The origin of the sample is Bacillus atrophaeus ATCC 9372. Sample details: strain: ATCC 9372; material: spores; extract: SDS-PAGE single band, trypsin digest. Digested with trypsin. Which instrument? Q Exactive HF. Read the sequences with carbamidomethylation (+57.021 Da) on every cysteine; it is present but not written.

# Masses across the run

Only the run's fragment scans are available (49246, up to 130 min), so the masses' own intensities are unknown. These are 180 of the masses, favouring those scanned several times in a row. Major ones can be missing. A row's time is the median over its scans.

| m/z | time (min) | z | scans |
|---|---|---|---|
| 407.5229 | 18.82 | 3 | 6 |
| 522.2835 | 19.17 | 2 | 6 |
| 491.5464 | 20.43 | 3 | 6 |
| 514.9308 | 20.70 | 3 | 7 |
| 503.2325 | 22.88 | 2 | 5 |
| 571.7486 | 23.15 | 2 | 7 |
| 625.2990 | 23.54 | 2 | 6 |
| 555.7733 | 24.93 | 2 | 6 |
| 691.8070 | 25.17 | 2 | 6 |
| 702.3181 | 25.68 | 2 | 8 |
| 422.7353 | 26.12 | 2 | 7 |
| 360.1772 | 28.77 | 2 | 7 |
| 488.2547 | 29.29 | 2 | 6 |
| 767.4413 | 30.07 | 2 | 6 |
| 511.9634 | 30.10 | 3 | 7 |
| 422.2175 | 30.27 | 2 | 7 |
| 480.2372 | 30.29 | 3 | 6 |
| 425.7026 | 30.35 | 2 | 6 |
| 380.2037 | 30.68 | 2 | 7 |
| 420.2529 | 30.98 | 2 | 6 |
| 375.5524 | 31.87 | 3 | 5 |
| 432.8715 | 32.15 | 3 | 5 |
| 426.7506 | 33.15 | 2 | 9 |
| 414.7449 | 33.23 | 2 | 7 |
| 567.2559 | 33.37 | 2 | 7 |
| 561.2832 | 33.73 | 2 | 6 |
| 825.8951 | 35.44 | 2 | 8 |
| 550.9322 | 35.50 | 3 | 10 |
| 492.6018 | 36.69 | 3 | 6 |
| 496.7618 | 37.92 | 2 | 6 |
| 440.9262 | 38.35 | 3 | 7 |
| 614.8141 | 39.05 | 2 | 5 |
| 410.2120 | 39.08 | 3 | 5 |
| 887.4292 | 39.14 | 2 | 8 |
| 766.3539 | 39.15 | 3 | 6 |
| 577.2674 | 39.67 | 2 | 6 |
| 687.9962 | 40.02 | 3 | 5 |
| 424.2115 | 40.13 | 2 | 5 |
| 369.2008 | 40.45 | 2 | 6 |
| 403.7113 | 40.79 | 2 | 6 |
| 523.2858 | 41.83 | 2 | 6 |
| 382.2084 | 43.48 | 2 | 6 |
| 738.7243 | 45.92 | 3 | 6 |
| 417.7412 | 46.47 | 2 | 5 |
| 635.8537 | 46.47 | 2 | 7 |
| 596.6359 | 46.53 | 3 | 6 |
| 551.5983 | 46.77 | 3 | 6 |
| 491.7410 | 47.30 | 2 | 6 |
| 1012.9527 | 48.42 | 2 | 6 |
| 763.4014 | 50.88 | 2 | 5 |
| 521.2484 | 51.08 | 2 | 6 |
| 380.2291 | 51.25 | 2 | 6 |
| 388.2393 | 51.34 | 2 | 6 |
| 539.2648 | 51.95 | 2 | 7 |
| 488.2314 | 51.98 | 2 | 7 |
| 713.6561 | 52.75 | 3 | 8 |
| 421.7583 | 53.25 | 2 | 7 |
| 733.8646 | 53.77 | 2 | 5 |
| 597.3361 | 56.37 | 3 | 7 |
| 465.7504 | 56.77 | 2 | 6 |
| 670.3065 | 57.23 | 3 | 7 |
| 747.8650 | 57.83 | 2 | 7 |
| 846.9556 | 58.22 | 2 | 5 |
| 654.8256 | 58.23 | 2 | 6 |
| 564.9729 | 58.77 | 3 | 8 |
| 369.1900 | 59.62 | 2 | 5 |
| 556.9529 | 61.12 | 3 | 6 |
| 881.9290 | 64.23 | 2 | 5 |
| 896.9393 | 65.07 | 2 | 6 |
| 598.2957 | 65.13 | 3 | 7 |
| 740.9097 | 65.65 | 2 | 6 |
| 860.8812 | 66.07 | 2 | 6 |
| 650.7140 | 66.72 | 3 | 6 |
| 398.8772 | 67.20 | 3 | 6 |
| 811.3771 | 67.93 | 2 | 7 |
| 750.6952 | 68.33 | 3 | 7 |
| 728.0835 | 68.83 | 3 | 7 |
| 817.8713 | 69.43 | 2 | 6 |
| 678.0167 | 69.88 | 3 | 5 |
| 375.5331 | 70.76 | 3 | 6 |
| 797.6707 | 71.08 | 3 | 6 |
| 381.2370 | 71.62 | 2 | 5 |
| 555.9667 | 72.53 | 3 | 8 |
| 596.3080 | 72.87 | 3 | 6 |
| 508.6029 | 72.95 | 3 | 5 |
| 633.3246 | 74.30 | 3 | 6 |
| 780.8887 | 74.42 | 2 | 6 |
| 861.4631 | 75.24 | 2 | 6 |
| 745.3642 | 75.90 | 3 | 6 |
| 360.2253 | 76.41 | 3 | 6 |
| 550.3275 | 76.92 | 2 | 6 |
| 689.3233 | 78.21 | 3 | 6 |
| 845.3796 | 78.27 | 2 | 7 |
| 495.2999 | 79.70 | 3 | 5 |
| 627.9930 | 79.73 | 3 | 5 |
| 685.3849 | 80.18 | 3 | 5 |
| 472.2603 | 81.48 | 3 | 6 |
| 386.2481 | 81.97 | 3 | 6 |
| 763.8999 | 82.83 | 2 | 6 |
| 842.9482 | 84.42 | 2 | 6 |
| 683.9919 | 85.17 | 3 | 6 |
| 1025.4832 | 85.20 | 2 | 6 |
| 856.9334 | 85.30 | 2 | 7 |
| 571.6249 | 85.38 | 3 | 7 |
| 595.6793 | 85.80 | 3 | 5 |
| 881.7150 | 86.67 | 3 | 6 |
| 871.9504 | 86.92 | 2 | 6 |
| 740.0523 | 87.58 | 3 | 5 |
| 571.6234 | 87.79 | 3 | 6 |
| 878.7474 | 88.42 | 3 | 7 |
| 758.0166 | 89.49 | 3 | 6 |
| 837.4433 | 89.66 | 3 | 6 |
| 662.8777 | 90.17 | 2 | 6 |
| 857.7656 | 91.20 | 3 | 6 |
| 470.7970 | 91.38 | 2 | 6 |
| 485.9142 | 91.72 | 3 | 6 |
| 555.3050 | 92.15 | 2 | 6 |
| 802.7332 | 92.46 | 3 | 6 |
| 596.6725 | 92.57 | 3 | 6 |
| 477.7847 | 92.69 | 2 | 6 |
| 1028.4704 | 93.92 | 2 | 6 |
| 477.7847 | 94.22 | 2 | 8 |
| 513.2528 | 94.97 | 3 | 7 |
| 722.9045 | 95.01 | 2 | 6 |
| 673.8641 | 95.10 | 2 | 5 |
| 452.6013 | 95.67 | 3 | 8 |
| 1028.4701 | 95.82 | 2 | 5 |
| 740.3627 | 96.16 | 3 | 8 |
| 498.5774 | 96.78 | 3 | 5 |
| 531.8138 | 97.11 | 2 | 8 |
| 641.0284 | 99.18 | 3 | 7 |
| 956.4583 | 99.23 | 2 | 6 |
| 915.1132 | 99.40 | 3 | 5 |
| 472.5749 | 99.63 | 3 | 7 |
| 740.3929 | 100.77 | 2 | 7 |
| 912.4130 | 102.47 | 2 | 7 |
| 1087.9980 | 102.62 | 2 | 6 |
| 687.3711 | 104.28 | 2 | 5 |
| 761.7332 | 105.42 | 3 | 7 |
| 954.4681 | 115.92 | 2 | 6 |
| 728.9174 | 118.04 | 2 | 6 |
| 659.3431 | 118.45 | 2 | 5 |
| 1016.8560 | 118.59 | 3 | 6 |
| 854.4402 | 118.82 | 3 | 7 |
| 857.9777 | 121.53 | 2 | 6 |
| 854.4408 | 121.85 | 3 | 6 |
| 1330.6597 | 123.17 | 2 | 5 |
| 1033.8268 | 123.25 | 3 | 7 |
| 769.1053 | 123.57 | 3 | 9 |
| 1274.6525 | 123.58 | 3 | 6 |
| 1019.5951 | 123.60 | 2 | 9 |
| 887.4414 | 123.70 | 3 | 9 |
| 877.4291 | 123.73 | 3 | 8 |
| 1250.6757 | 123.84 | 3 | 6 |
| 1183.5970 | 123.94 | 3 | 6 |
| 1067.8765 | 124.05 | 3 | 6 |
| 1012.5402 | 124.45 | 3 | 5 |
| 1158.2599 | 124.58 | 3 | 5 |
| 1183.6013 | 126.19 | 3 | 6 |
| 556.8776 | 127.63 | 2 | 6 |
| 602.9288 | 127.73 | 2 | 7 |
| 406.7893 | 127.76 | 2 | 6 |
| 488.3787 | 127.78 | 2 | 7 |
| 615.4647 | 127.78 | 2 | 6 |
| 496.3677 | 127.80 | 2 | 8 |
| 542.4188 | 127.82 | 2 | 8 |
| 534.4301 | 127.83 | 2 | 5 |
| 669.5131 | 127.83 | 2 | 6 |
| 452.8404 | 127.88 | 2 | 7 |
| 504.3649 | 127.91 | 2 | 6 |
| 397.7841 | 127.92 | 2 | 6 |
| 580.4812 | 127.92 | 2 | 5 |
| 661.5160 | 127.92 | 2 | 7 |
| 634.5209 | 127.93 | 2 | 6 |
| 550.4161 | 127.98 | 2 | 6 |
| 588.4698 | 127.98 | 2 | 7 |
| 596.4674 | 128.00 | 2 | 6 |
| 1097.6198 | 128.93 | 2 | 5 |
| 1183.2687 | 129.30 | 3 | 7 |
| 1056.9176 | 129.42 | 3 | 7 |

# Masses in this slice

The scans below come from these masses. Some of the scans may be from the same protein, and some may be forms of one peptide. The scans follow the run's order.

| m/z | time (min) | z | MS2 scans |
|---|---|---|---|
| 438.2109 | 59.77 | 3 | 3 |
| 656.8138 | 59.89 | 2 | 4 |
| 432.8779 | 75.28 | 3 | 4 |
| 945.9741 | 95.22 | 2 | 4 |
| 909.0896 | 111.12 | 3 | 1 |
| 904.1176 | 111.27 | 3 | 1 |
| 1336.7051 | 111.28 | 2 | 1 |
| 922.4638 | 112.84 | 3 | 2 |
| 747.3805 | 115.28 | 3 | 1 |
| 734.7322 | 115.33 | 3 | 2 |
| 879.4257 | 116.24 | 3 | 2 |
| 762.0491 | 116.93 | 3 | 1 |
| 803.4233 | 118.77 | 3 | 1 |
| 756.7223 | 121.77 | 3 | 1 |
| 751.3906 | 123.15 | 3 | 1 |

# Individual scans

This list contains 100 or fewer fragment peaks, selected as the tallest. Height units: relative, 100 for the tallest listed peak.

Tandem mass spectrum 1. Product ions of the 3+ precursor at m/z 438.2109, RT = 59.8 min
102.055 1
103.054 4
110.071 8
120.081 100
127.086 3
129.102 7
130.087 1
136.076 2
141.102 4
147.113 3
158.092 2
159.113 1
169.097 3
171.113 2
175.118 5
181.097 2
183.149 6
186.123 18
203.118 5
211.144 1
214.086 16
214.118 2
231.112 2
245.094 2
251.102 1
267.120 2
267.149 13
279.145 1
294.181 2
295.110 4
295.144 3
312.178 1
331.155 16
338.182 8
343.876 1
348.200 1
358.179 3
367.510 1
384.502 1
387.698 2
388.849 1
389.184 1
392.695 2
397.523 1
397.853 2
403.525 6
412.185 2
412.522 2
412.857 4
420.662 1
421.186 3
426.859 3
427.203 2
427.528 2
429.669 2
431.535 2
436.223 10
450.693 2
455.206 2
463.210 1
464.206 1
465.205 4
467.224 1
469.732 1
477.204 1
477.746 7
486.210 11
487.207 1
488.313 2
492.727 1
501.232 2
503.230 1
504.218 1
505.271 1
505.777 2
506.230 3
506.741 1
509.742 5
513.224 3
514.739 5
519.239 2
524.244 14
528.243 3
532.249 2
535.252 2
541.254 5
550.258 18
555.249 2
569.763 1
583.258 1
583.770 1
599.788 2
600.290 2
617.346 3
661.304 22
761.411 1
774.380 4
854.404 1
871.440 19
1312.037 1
Top candidate: FFM(+15.99)PIHGEYR 0.99
From: Ribonuclease J (rnj, A0ABM5LVU7)
Fragment annotation:
imm(E)	102.055
imm(H)	110.071
imm(F)	120.081
imm(Y)	136.076
y1-NH3	158.092
y1	175.118
int(PI-CO)	183.149
int(PI)	211.144
int(M(+15.99)P)	245.094
a2	267.149
int(FM(+15.99))	295.110
b2	295.144
y5++	331.155
y2	338.182
int(PIH)	348.200
int(M(+15.99)PI)	358.179
y6++	387.698
y9+++	389.184
y7++	436.223
y3	467.224
y8-CH4SO++	477.746
y8-NH3++	501.232
y4-H2O	506.230
y8++	509.742
y4	524.244
y5	661.304
y6	774.380
y7	871.440

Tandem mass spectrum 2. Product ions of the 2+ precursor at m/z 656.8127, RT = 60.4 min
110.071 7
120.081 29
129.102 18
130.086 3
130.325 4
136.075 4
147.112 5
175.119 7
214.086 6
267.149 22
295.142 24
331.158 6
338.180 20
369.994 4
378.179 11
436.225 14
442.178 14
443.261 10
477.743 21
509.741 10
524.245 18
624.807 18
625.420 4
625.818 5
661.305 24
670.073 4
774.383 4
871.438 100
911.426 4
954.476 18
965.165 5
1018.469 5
Same neutral mass as scan 1, at another charge. The peaks in common include scan 1's y2, y4, y5, y5++, y6, y7, y7++ and y8++.
Top candidate: FFM(+15.99)PIHGEYR 0.99
From: Ribonuclease J (rnj, A0ABM5LVU7)
Fragment annotation:
imm(H)	110.071
imm(F)	120.081
imm(Y)	136.075
y1	175.119
a2	267.149
b2	295.142
y5++	331.158
y2	338.180
b3-CH4SO	378.179
y7++	436.225
b3	442.178
y8-CH4SO++	477.743
y8++	509.741
y4	524.245
precursor-CH4SO++	624.807
y5	661.305
y6	774.383
y7	871.438
y8-CH4SO	954.476
y8	1018.469

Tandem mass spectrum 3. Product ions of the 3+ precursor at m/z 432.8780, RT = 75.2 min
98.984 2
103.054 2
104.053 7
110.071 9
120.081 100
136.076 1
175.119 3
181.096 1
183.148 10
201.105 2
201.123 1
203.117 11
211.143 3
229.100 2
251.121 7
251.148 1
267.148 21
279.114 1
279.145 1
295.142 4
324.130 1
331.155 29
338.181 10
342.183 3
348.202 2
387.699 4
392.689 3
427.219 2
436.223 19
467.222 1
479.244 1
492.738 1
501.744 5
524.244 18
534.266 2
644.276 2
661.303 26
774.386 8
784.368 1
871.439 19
Compared with scan 2, the neutral mass is about 16.00 Da lighter. The peaks in common include that scan's y1, y2, y4, y5, y5++, y6, y7 and y7++. Shifted by that mass, divided by the ion's charge: scan 2's y8++ to 501.744.
Top candidate: FFMPIHGEYR 0.99
From: Ribonuclease J (rnj, A0ABM5LVU7)
Fragment annotation:
imm(M)	104.053
imm(H)	110.071
imm(F)	120.081
imm(Y)	136.076
y1	175.119
int(PI-CO)	183.148
int(MP-CO)	201.105
int(PI)	211.143
int(MP)	229.100
int(FM-CO)	251.121
int(IH)	251.148
a2	267.148
int(FM)	279.114
b2	295.142
int(HGE)	324.130
y5++	331.155
y2	338.181
int(MPI)	342.183
int(PIH)	348.202
y6++	387.699
y7-H2O++	427.219
y7++	436.223
y3	467.222
int(MPIH)	479.244
y8-H2O++	492.738
y8++	501.744
y4	524.244
int(PIHGE)	534.266
y5-NH3	644.276
y5	661.303
y6	774.386
y7	871.439

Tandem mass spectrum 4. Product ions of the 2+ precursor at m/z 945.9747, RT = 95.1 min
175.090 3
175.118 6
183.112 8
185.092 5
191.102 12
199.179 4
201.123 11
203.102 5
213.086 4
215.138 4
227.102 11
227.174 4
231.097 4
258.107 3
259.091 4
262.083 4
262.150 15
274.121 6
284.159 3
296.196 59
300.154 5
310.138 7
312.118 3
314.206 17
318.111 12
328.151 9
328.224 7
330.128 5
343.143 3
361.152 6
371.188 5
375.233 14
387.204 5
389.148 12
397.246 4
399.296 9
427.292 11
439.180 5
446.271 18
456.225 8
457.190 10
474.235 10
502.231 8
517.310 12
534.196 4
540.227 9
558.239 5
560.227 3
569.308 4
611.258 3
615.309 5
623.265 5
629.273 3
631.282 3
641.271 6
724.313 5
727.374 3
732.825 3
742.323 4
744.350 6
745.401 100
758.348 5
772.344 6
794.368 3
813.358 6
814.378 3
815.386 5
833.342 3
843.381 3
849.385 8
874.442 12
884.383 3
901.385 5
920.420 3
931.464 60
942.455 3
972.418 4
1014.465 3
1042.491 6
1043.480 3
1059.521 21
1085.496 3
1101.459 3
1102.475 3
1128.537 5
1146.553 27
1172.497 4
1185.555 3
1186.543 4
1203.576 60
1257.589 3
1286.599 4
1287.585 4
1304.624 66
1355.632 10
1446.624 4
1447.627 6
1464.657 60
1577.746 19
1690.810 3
Top candidate: VTILCTGSQGEPMAALSR 0.99
From: Ribonuclease J (rnj, A0ABM5LVU7)
Fragment annotation:
y1	175.118
b2-H2O	183.112
int(IL-CO)	199.179
b2	201.123
int(TI)	215.138
int(EP)	227.102
int(IL)	227.174
int(CT)	262.083
y2	262.150
int(LC)	274.121
b3-H2O	296.196
b3	314.206
int(TIL)	328.224
y3	375.233
int(ILC)	387.204
a4	399.296
b4	427.292
y4	446.271
y5	517.310
b5-H2O	569.308
y14-NH3++	724.313
b7-H2O	727.374
y14++	732.825
y8	874.442
y9	931.464
y10-NH3	1042.491
y10	1059.521
b11-H2O	1128.537
b11	1146.553
y12-H2O	1185.555
y12-NH3	1186.543
y12	1203.576
y13-H2O	1286.599
y13-NH3	1287.585
y13	1304.624
y14-NH3	1447.627
y14	1464.657
y15	1577.746
y16	1690.810

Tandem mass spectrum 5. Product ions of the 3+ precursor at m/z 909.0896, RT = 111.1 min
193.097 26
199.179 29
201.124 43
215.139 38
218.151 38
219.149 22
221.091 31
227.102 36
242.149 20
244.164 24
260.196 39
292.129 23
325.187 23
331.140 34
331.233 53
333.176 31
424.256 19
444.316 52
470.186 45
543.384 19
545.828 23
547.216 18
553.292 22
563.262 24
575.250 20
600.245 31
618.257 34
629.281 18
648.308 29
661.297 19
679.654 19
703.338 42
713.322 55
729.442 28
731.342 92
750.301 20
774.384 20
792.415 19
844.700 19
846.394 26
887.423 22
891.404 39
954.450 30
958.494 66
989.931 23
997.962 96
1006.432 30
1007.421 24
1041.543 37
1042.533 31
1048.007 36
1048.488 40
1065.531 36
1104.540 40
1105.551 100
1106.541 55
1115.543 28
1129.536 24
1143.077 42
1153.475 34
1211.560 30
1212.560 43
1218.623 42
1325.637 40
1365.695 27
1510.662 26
Top candidate: LATDCGIPEENCFIM(+15.99)DNGEVLALK 0.90
From: Ribonuclease J (rnj, A0ABM5LVU7)
Fragment annotation:
y2	260.196
int(CGI)	331.140
y3	331.233
y4	444.316
int(PEEN)	470.186
y5	543.384
y10++	553.292
b6-H2O	600.245
b6	618.257
a7	703.338
b7-H2O	713.322
y7	729.442
b7	731.342
y17++	997.962
y10	1105.551
y21-H2O++	1211.560
y11	1218.623
y12	1365.695

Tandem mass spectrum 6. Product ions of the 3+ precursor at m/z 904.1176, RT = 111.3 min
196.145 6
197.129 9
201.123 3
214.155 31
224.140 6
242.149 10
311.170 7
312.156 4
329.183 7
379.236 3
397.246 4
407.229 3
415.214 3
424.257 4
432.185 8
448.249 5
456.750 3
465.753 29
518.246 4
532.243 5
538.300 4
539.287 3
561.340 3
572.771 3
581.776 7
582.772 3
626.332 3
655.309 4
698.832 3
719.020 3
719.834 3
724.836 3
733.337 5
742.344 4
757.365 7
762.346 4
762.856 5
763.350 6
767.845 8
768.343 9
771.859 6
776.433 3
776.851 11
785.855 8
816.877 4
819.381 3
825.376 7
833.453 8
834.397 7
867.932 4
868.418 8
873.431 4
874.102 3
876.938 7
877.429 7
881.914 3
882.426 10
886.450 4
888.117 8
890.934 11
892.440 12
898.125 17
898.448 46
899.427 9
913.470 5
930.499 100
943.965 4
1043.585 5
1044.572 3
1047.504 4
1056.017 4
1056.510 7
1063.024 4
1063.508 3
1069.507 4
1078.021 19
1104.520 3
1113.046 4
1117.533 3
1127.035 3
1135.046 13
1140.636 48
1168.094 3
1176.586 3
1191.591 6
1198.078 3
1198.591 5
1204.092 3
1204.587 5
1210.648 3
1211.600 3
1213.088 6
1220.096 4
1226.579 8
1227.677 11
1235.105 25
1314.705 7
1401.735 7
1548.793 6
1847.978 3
Top candidate: QISINPGDTVVFSSSPIPGNTISVSR + a calcium ion in place of two protons (+37.947 Da) (site open) 0.90
From: Ribonuclease J (rnj, A0ABM5LVU7)
Fragment annotation:
int(IS)	201.123
a2	214.155
b2-H2O	224.140
b2	242.149
b3-H2O	311.170
b3-NH3	312.156
b3	329.183
b4-H2O	424.257
y4	448.249
y9-H2O++	456.750
y9++	465.753
b5-H2O	538.300
b5-NH3	539.287
y5	561.340
y7	776.433
y8	833.453
precursor-H2O+++	898.125
precursor-NH3+++	898.448
y9-NH3	913.470
y9	930.499
y10	1043.585
y21-NH3++	1069.507
y21++	1078.021
y22++	1135.046
y11	1140.636
y23++	1191.591
y12-NH3	1210.648
y24-NH3++	1226.579
y12	1227.677
y24++	1235.105
y13	1314.705
y14	1401.735
y15	1548.793
y18	1847.978

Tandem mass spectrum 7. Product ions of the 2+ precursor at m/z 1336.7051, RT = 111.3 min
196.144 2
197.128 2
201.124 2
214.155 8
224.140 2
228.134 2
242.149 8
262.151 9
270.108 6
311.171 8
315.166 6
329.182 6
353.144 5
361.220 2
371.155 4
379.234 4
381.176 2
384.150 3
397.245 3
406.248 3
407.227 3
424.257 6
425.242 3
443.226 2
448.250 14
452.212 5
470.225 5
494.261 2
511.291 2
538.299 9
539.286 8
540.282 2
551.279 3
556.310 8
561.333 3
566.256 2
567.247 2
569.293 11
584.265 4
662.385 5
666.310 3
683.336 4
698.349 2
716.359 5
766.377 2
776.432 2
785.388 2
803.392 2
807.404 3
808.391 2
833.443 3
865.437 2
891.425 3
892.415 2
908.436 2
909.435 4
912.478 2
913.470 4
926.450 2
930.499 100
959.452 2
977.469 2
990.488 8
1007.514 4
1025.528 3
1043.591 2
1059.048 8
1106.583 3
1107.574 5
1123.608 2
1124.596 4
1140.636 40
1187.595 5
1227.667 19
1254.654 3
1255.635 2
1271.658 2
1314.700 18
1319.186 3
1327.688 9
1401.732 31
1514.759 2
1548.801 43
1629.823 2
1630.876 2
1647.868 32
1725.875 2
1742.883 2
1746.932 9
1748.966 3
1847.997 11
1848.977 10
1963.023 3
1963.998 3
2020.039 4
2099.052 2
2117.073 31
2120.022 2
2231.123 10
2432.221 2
Relative to scan 6, this peptide measures about 37.94 Da lighter. Shared peaks include scan 6's y9, y10, y11, y12, y13, y14, y15 and y18. Moved by the same mass, divided by the ion's charge: scan 6's y21++ to 1059.048.
Top candidate: QISINPGDTVVFSSSPIPGNTISVSR 0.99
From: Ribonuclease J (rnj, A0ABM5LVU7)
Fragment annotation:
int(IS)	201.124
a2	214.155
b2-H2O	224.140
int(IN)	228.134
b2	242.149
y2	262.151
int(PGD)	270.108
b3-H2O	311.171
int(SIN)	315.166
b3	329.182
y3	361.220
int(PGDT)	371.155
int(NPGD)	384.150
b4-H2O	424.257
b4-NH3	425.242
y4	448.250
int(PGDTV)	470.225
b5-H2O	538.299
b5-NH3	539.286
b5	556.310
y5	561.333
int(PGDTVV)	569.293
y6	662.385
y7	776.432
b8-H2O	807.404
b8-NH3	808.391
y8	833.443
b9-H2O	908.436
b9-NH3	909.435
y9-H2O	912.478
y9-NH3	913.470
b9	926.450
y9	930.499
b10-H2O	1007.514
b10	1025.528
y10	1043.591
y21++	1059.048
b11-H2O	1106.583
b11-NH3	1107.574
y11-NH3	1123.608
b11	1124.596
y11	1140.636
y12	1227.667
b12	1271.658
y13	1314.700
precursor-H2O++	1327.688
y14	1401.732
b15-H2O	1514.759
y15	1548.801
b16	1629.823
y16	1647.868
b17-NH3	1725.875
b17	1742.883
y17	1746.932
y18	1847.997
y19	1963.023
y20	2020.039
y21-H2O	2099.052
y21	2117.073
y22	2231.123

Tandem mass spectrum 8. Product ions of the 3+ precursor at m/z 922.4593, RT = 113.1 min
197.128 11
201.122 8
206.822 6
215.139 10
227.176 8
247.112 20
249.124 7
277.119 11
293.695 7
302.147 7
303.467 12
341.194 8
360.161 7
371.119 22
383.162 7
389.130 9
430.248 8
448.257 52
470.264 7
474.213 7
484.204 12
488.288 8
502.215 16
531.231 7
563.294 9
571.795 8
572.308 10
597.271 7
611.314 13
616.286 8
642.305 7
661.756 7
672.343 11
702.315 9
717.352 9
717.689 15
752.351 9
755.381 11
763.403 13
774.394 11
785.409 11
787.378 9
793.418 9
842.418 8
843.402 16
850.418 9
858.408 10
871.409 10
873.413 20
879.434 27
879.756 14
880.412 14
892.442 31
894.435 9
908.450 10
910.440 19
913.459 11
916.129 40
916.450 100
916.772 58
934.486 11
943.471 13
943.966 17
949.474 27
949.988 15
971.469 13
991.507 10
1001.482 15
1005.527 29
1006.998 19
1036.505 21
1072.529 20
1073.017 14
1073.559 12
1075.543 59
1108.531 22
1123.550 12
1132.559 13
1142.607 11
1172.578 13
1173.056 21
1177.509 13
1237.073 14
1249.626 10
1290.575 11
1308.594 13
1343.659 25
Top candidate: ESGDLIHDAQELISNHLETVMERK as its M+1 isotope 0.99
From: Ribonuclease J (rnj, A0ABM5LVU7)
Fragment annotation:
b4-H2O	371.119
b4	389.130
a5	474.213
b5-H2O	484.204
b5	502.215
y4	563.294
y9++	571.795
y11++	672.343
b7	752.351
y6	763.403
y13++	785.409
b16-H2O++	871.409
b16++	880.412
y7	892.442
precursor-H2O+++	916.129
precursor-NH3+++	916.450
y16++	949.474
b18++	1001.482
y8	1005.527
y17++	1006.998
y18++	1075.543
y19-NH3++	1123.550
y9	1142.607
b11-H2O	1177.509
b12-H2O	1290.575
b12	1308.594
y11	1343.659

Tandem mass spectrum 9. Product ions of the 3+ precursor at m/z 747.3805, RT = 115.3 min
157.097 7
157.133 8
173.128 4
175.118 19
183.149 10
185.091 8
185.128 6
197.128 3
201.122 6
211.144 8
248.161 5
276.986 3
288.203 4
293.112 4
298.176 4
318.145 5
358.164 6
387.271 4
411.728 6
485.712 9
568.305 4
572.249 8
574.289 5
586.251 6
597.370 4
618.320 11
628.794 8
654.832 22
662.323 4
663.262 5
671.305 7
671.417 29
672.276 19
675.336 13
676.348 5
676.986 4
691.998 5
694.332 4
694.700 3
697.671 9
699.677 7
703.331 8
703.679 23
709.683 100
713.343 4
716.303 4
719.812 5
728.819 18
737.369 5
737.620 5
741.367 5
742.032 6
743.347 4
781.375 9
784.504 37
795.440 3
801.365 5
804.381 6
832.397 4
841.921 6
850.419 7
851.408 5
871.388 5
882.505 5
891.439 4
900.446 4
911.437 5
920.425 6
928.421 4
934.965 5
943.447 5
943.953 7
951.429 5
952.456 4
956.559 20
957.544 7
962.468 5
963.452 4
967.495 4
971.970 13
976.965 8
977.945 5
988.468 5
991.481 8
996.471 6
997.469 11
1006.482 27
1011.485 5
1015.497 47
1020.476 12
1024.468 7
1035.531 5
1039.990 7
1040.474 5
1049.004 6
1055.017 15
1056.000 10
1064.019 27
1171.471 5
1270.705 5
Top candidate: IPSGSVYIDGSGIGDIGNIVLR, carrying a calcium ion in place of two protons (+37.947 Da) at an undetermined site 0.90
From: Ribonuclease J (rnj, A0ABM5LVU7)
Fragment annotation:
y1	175.118
a2	183.149
b2	211.144
y2	288.203
b3	298.176
y3	387.271
y5-NH3	597.370
y6	671.417
y21+++	709.683
precursor-H2O+++	741.367
y7	784.504
y16++	850.419
y8-NH3	882.505
y17-NH3++	891.439
y18-NH3++	934.965
y9	956.559
y19++	971.970
y20-H2O++	1006.482
y20++	1015.497
y21-H2O++	1055.017
y21++	1064.019
y13	1270.705

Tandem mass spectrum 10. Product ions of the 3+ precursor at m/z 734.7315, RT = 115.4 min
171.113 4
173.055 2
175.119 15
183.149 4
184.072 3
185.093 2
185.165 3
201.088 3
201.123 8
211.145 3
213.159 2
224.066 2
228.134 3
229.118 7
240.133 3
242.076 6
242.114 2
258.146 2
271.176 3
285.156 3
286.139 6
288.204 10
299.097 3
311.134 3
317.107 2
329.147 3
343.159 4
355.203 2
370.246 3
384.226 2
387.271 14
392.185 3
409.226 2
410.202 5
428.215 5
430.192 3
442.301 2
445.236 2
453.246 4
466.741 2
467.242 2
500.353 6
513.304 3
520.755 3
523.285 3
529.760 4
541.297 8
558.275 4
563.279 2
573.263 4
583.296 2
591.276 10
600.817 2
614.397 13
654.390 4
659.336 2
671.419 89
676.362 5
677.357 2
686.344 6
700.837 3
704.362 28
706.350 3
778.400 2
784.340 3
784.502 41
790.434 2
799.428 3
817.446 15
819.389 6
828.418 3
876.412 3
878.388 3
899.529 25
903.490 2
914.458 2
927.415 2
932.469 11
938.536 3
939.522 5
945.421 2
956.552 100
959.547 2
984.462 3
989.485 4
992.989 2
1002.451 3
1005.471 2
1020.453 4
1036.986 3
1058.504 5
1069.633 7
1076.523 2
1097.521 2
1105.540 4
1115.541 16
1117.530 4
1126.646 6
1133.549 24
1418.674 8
Compared with scan 9, this peptide measures about 37.95 Da lighter. Recurring here: that scan's b2, y1, y2, y3, y6, y7 and y9.
Top candidate: IPSGSVYIDGSGIGDIGNIVLR 0.99
From: Ribonuclease J (rnj, A0ABM5LVU7)
Fragment annotation:
int(GI)	171.113
int(DG)	173.055
y1	175.119
a2	183.149
int(PS)	185.093
int(IV-CO)	185.165
int(ID-CO)	201.123
b2	211.145
int(IV)	213.159
int(NI)	228.134
int(ID)	229.118
int(SGI-H2O)	240.133
int(PSG)	242.114
int(SGI)	258.146
y2-NH3	271.176
int(IGN)	285.156
int(IDG)	286.139
y2	288.204
int(DGSG)	317.107
int(PSGS)	329.147
int(GIGD)	343.159
b4	355.203
y3-NH3	370.246
int(GNIV)	384.226
y3	387.271
int(PSGSV)	428.215
y4	500.353
a6	513.304
b6-H2O	523.285
b6	541.297
int(PSGSVY)	591.276
y5	614.397
y6-NH3	654.390
y6	671.419
a7	676.362
b7-H2O	686.344
b7	704.362
y7	784.502
b8-H2O	799.428
b8	817.446
y8	899.529
b9-H2O	914.458
b9	932.469
y9-H2O	938.536
y9-NH3	939.522
y9	956.552
b10	989.485
b11-H2O	1058.504
y10	1069.633
b11	1076.523
b12-H2O	1115.541
y11	1126.646
b12	1133.549
b15	1418.674

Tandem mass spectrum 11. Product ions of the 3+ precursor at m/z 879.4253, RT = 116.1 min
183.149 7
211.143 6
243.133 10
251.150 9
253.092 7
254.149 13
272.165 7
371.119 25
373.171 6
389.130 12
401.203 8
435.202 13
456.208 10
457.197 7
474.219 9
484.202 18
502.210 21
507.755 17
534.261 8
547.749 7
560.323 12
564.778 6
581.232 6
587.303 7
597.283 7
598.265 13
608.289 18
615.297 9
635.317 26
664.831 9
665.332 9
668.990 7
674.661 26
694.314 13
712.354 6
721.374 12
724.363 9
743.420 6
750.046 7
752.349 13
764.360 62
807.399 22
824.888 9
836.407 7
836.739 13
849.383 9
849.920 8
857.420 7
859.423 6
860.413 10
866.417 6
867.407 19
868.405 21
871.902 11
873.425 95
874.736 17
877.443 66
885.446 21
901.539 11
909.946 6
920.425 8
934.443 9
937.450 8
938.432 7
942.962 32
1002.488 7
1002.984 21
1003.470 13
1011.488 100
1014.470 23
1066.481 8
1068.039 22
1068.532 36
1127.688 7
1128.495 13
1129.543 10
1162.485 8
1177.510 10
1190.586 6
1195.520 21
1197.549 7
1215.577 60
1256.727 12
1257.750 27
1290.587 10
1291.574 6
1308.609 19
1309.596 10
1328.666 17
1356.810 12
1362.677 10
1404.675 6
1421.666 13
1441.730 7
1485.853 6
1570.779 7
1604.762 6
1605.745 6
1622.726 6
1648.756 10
Top candidate: ESGDLIHDAQELISNHLETVMER 0.99
From: Ribonuclease J (rnj, A0ABM5LVU7)
Fragment annotation:
int(EL)	243.133
int(IH)	251.150
int(HD)	253.092
b4-H2O	371.119
int(SGDL)	373.171
b4	389.130
y3	435.202
a5	474.219
b5-H2O	484.202
b5	502.210
y8++	507.755
y4	534.261
y9++	564.778
a6	587.303
b6-H2O	597.283
b11++	598.265
y10++	608.289
b6	615.297
y5	635.317
y11++	664.831
y11++ M+1	665.332
y12++	721.374
a7	724.363
b7	752.349
y6	764.360
y21+++	807.399
y22+++	836.407
y22+++ M+1	836.739
b8-H2O	849.383
y14++	849.920
y7-H2O	859.423
y7-NH3	860.413
b16-NH3++	871.902
precursor-H2O+++	873.425
y7	877.443
y15++	885.446
b9-H2O	920.425
y16-NH3++	934.443
b9	938.432
y16++	942.962
y17-H2O++	1002.488
y17-NH3++	1002.984
y17++	1011.488
b10	1066.481
y18++	1068.039
y18++ M+1	1068.532
b11-H2O	1177.510
b11	1195.520
y10-H2O	1197.549
y10	1215.577
b12-H2O	1290.587
b12-NH3	1291.574
b12	1308.609
y11	1328.666
b13-NH3	1404.675
b13	1421.666
y12	1441.730
y13	1570.779
b15-H2O	1604.762
b15-NH3	1605.745

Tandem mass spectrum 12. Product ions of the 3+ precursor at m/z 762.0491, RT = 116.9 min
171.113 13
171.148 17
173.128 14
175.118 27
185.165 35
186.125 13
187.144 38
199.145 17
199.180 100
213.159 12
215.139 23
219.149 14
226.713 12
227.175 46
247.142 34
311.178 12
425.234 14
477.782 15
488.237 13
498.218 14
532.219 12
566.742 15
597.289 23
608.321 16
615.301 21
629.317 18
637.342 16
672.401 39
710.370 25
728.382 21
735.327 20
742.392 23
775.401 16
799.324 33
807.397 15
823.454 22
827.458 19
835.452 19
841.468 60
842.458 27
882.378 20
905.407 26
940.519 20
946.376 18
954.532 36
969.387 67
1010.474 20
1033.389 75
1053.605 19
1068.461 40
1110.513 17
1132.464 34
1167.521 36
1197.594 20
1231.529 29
Top candidate: ILSEEGLVIVVVSM(+15.99)DM(+15.99)NEFK 0.90
From: Ribonuclease J (rnj, A0ABM5LVU7)
Fragment annotation:
a2	199.180
b2	227.175
b4-H2O	425.234
y9++	566.742
b6	629.317
y6-CH4SO	735.327
b7	742.392
y6	799.324
b8-H2O	823.454
b8	841.468
y7	946.376
b9	954.532
y8	1033.389
b10	1053.605
y9-CH4SO	1068.461
y9	1132.464
y10	1231.529

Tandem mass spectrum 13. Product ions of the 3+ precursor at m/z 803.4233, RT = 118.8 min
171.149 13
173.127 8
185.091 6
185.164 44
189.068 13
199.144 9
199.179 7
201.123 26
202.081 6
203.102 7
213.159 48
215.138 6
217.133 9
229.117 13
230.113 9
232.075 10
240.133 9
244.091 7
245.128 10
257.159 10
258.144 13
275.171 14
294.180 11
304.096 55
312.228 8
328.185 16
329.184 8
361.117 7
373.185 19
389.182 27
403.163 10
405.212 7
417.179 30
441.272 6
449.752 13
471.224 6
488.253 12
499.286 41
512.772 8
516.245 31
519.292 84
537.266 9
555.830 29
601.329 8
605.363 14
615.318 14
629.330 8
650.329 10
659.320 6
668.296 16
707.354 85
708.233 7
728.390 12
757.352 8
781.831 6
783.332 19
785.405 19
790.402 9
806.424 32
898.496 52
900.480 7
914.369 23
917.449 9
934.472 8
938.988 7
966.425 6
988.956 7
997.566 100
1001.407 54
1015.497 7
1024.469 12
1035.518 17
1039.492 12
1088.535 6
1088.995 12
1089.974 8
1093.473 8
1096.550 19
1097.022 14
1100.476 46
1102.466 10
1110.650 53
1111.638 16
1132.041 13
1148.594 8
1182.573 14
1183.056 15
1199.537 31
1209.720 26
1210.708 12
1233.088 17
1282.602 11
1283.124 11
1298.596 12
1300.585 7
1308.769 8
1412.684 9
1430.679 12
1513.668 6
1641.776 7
Top candidate: RILSEEGLVIVVVSMDMNEFK 0.99
From: Ribonuclease J (rnj, A0ABM5LVU7)
Fragment annotation:
y2	294.180
int(VIV)	312.228
int(DMN)	361.117
y3-H2O	405.212
b8++	449.752
b9++	499.286
y4	537.266
b10++	555.830
b11++	605.363
y5	668.296
b6	728.390
y6	783.332
b7	785.405
b8	898.496
y7	914.369
b9	997.566
y8	1001.407
y9	1100.476
b10	1110.650
y10	1199.537
b11	1209.720
y11	1298.596
b12	1308.769

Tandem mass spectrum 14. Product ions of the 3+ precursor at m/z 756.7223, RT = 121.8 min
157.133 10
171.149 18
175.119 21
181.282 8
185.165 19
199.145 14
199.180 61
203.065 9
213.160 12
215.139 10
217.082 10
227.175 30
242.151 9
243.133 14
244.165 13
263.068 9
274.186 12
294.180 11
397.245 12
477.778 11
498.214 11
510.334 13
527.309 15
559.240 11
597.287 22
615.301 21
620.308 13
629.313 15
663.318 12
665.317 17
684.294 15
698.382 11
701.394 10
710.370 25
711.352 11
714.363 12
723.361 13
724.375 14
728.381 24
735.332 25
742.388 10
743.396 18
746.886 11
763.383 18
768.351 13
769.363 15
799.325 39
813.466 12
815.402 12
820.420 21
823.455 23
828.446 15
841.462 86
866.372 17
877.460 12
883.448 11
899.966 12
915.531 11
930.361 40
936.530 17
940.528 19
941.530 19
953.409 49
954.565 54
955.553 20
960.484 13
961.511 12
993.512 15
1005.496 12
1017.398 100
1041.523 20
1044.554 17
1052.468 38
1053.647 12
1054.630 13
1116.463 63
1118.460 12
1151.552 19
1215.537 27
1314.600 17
Compared with scan 12, the neutral mass is about 15.98 Da lighter. The peaks in common include that scan's b2, b6, b7, b8 and y6. Shifted by that mass: that scan's y8 to 1017.398, y9 to 1116.463, y10 to 1215.537.
Top candidate: ILSEEGLVIVVVSMDM(+15.99)NEFK 0.99
From: Ribonuclease J (rnj, A0ABM5LVU7)
Fragment annotation:
int(VV-CO)	171.149
int(LV-CO)	185.165
int(VV)	199.145
a2	199.180
int(LV)	213.160
int(SE)	217.082
b2	227.175
int(DM(+15.99))	263.068
y2	294.180
b6	629.313
y5	684.294
b7-H2O	724.375
y6-CH4SO	735.332
b7	742.388
y6	799.325
a8	813.466
y14++	820.420
b8-H2O	823.455
b8	841.462
y7-CH4SO	866.372
y7	930.361
b9-H2O	936.530
b9	954.565
y8	1017.398
y9-CH4SO	1052.468
y9	1116.463
y10	1215.537
y11	1314.600

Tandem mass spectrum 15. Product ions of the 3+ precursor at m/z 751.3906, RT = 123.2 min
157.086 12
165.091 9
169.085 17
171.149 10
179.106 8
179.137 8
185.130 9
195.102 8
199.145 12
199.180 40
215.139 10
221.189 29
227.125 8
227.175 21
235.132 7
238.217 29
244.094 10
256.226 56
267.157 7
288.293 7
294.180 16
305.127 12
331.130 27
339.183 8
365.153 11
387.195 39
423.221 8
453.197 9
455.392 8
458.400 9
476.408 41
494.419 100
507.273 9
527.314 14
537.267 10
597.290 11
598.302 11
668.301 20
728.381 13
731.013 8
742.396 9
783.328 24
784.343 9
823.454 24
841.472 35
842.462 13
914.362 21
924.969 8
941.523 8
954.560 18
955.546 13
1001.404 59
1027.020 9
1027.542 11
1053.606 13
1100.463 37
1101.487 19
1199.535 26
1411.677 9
Compared with scan 14, the neutral mass is about 16.00 Da lighter. Shared peaks include that scan's b2, b7, b8, b9 and y2. Moved by the same mass: that scan's y5 to 668.301, y6 to 783.328, y7 to 914.362, y8 to 1001.404, y9 to 1100.463.
Top candidate: ILSEEGLVIVVVSMDMNEFK 0.99
From: Ribonuclease J (rnj, A0ABM5LVU7)
Fragment annotation:
a2	199.180
b2	227.175
y2	294.180
y3	423.221
y4	537.267
y5	668.301
b7	742.396
y6	783.328
b8-H2O	823.454
b8	841.472
y7	914.362
b9	954.560
y8	1001.404
b10	1053.606
y9	1100.463
y10	1199.535
y12	1411.677

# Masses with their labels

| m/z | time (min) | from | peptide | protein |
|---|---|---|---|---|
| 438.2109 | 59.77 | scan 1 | FFM(+15.99)PIHGEYR | rnj |
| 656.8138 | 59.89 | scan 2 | FFM(+15.99)PIHGEYR | rnj |
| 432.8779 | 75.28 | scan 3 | FFMPIHGEYR | rnj |
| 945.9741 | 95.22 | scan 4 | VTILCTGSQGEPMAALSR | rnj |
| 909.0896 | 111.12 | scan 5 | LATDCGIPEENCFIM(+15.99)DNGEVLALK | rnj |
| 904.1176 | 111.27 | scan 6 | QISINPGDTVVFSSSPIPGNTISVSR + a calcium ion in place of two protons (+37.947 Da) (site open) | rnj |
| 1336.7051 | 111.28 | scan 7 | QISINPGDTVVFSSSPIPGNTISVSR | rnj |
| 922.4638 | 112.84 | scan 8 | ESGDLIHDAQELISNHLETVMERK as its M+1 isotope | rnj |
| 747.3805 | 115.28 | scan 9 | IPSGSVYIDGSGIGDIGNIVLR + a calcium ion in place of two protons (+37.947 Da) (site open) | rnj |
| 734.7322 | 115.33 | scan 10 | IPSGSVYIDGSGIGDIGNIVLR | rnj |
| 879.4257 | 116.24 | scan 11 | ESGDLIHDAQELISNHLETVMER | rnj |
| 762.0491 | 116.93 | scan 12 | ILSEEGLVIVVVSM(+15.99)DM(+15.99)NEFK | rnj |
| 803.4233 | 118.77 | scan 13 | RILSEEGLVIVVVSMDMNEFK | rnj |
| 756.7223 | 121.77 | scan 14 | ILSEEGLVIVVVSMDM(+15.99)NEFK | rnj |
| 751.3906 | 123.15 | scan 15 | ILSEEGLVIVVVSMDMNEFK | rnj |

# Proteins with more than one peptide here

- Scans 1, 2, 3, 4, 5, 6, 7, 8, 9, 10, 11, 12, 13, 14 and 15: 9 peptides of Ribonuclease J (rnj, A0ABM5LVU7). These scans cover residues 293-310, 318-343, 385-394, 402-425, 435-456, 459-479 and 496-519 of its 555 residues.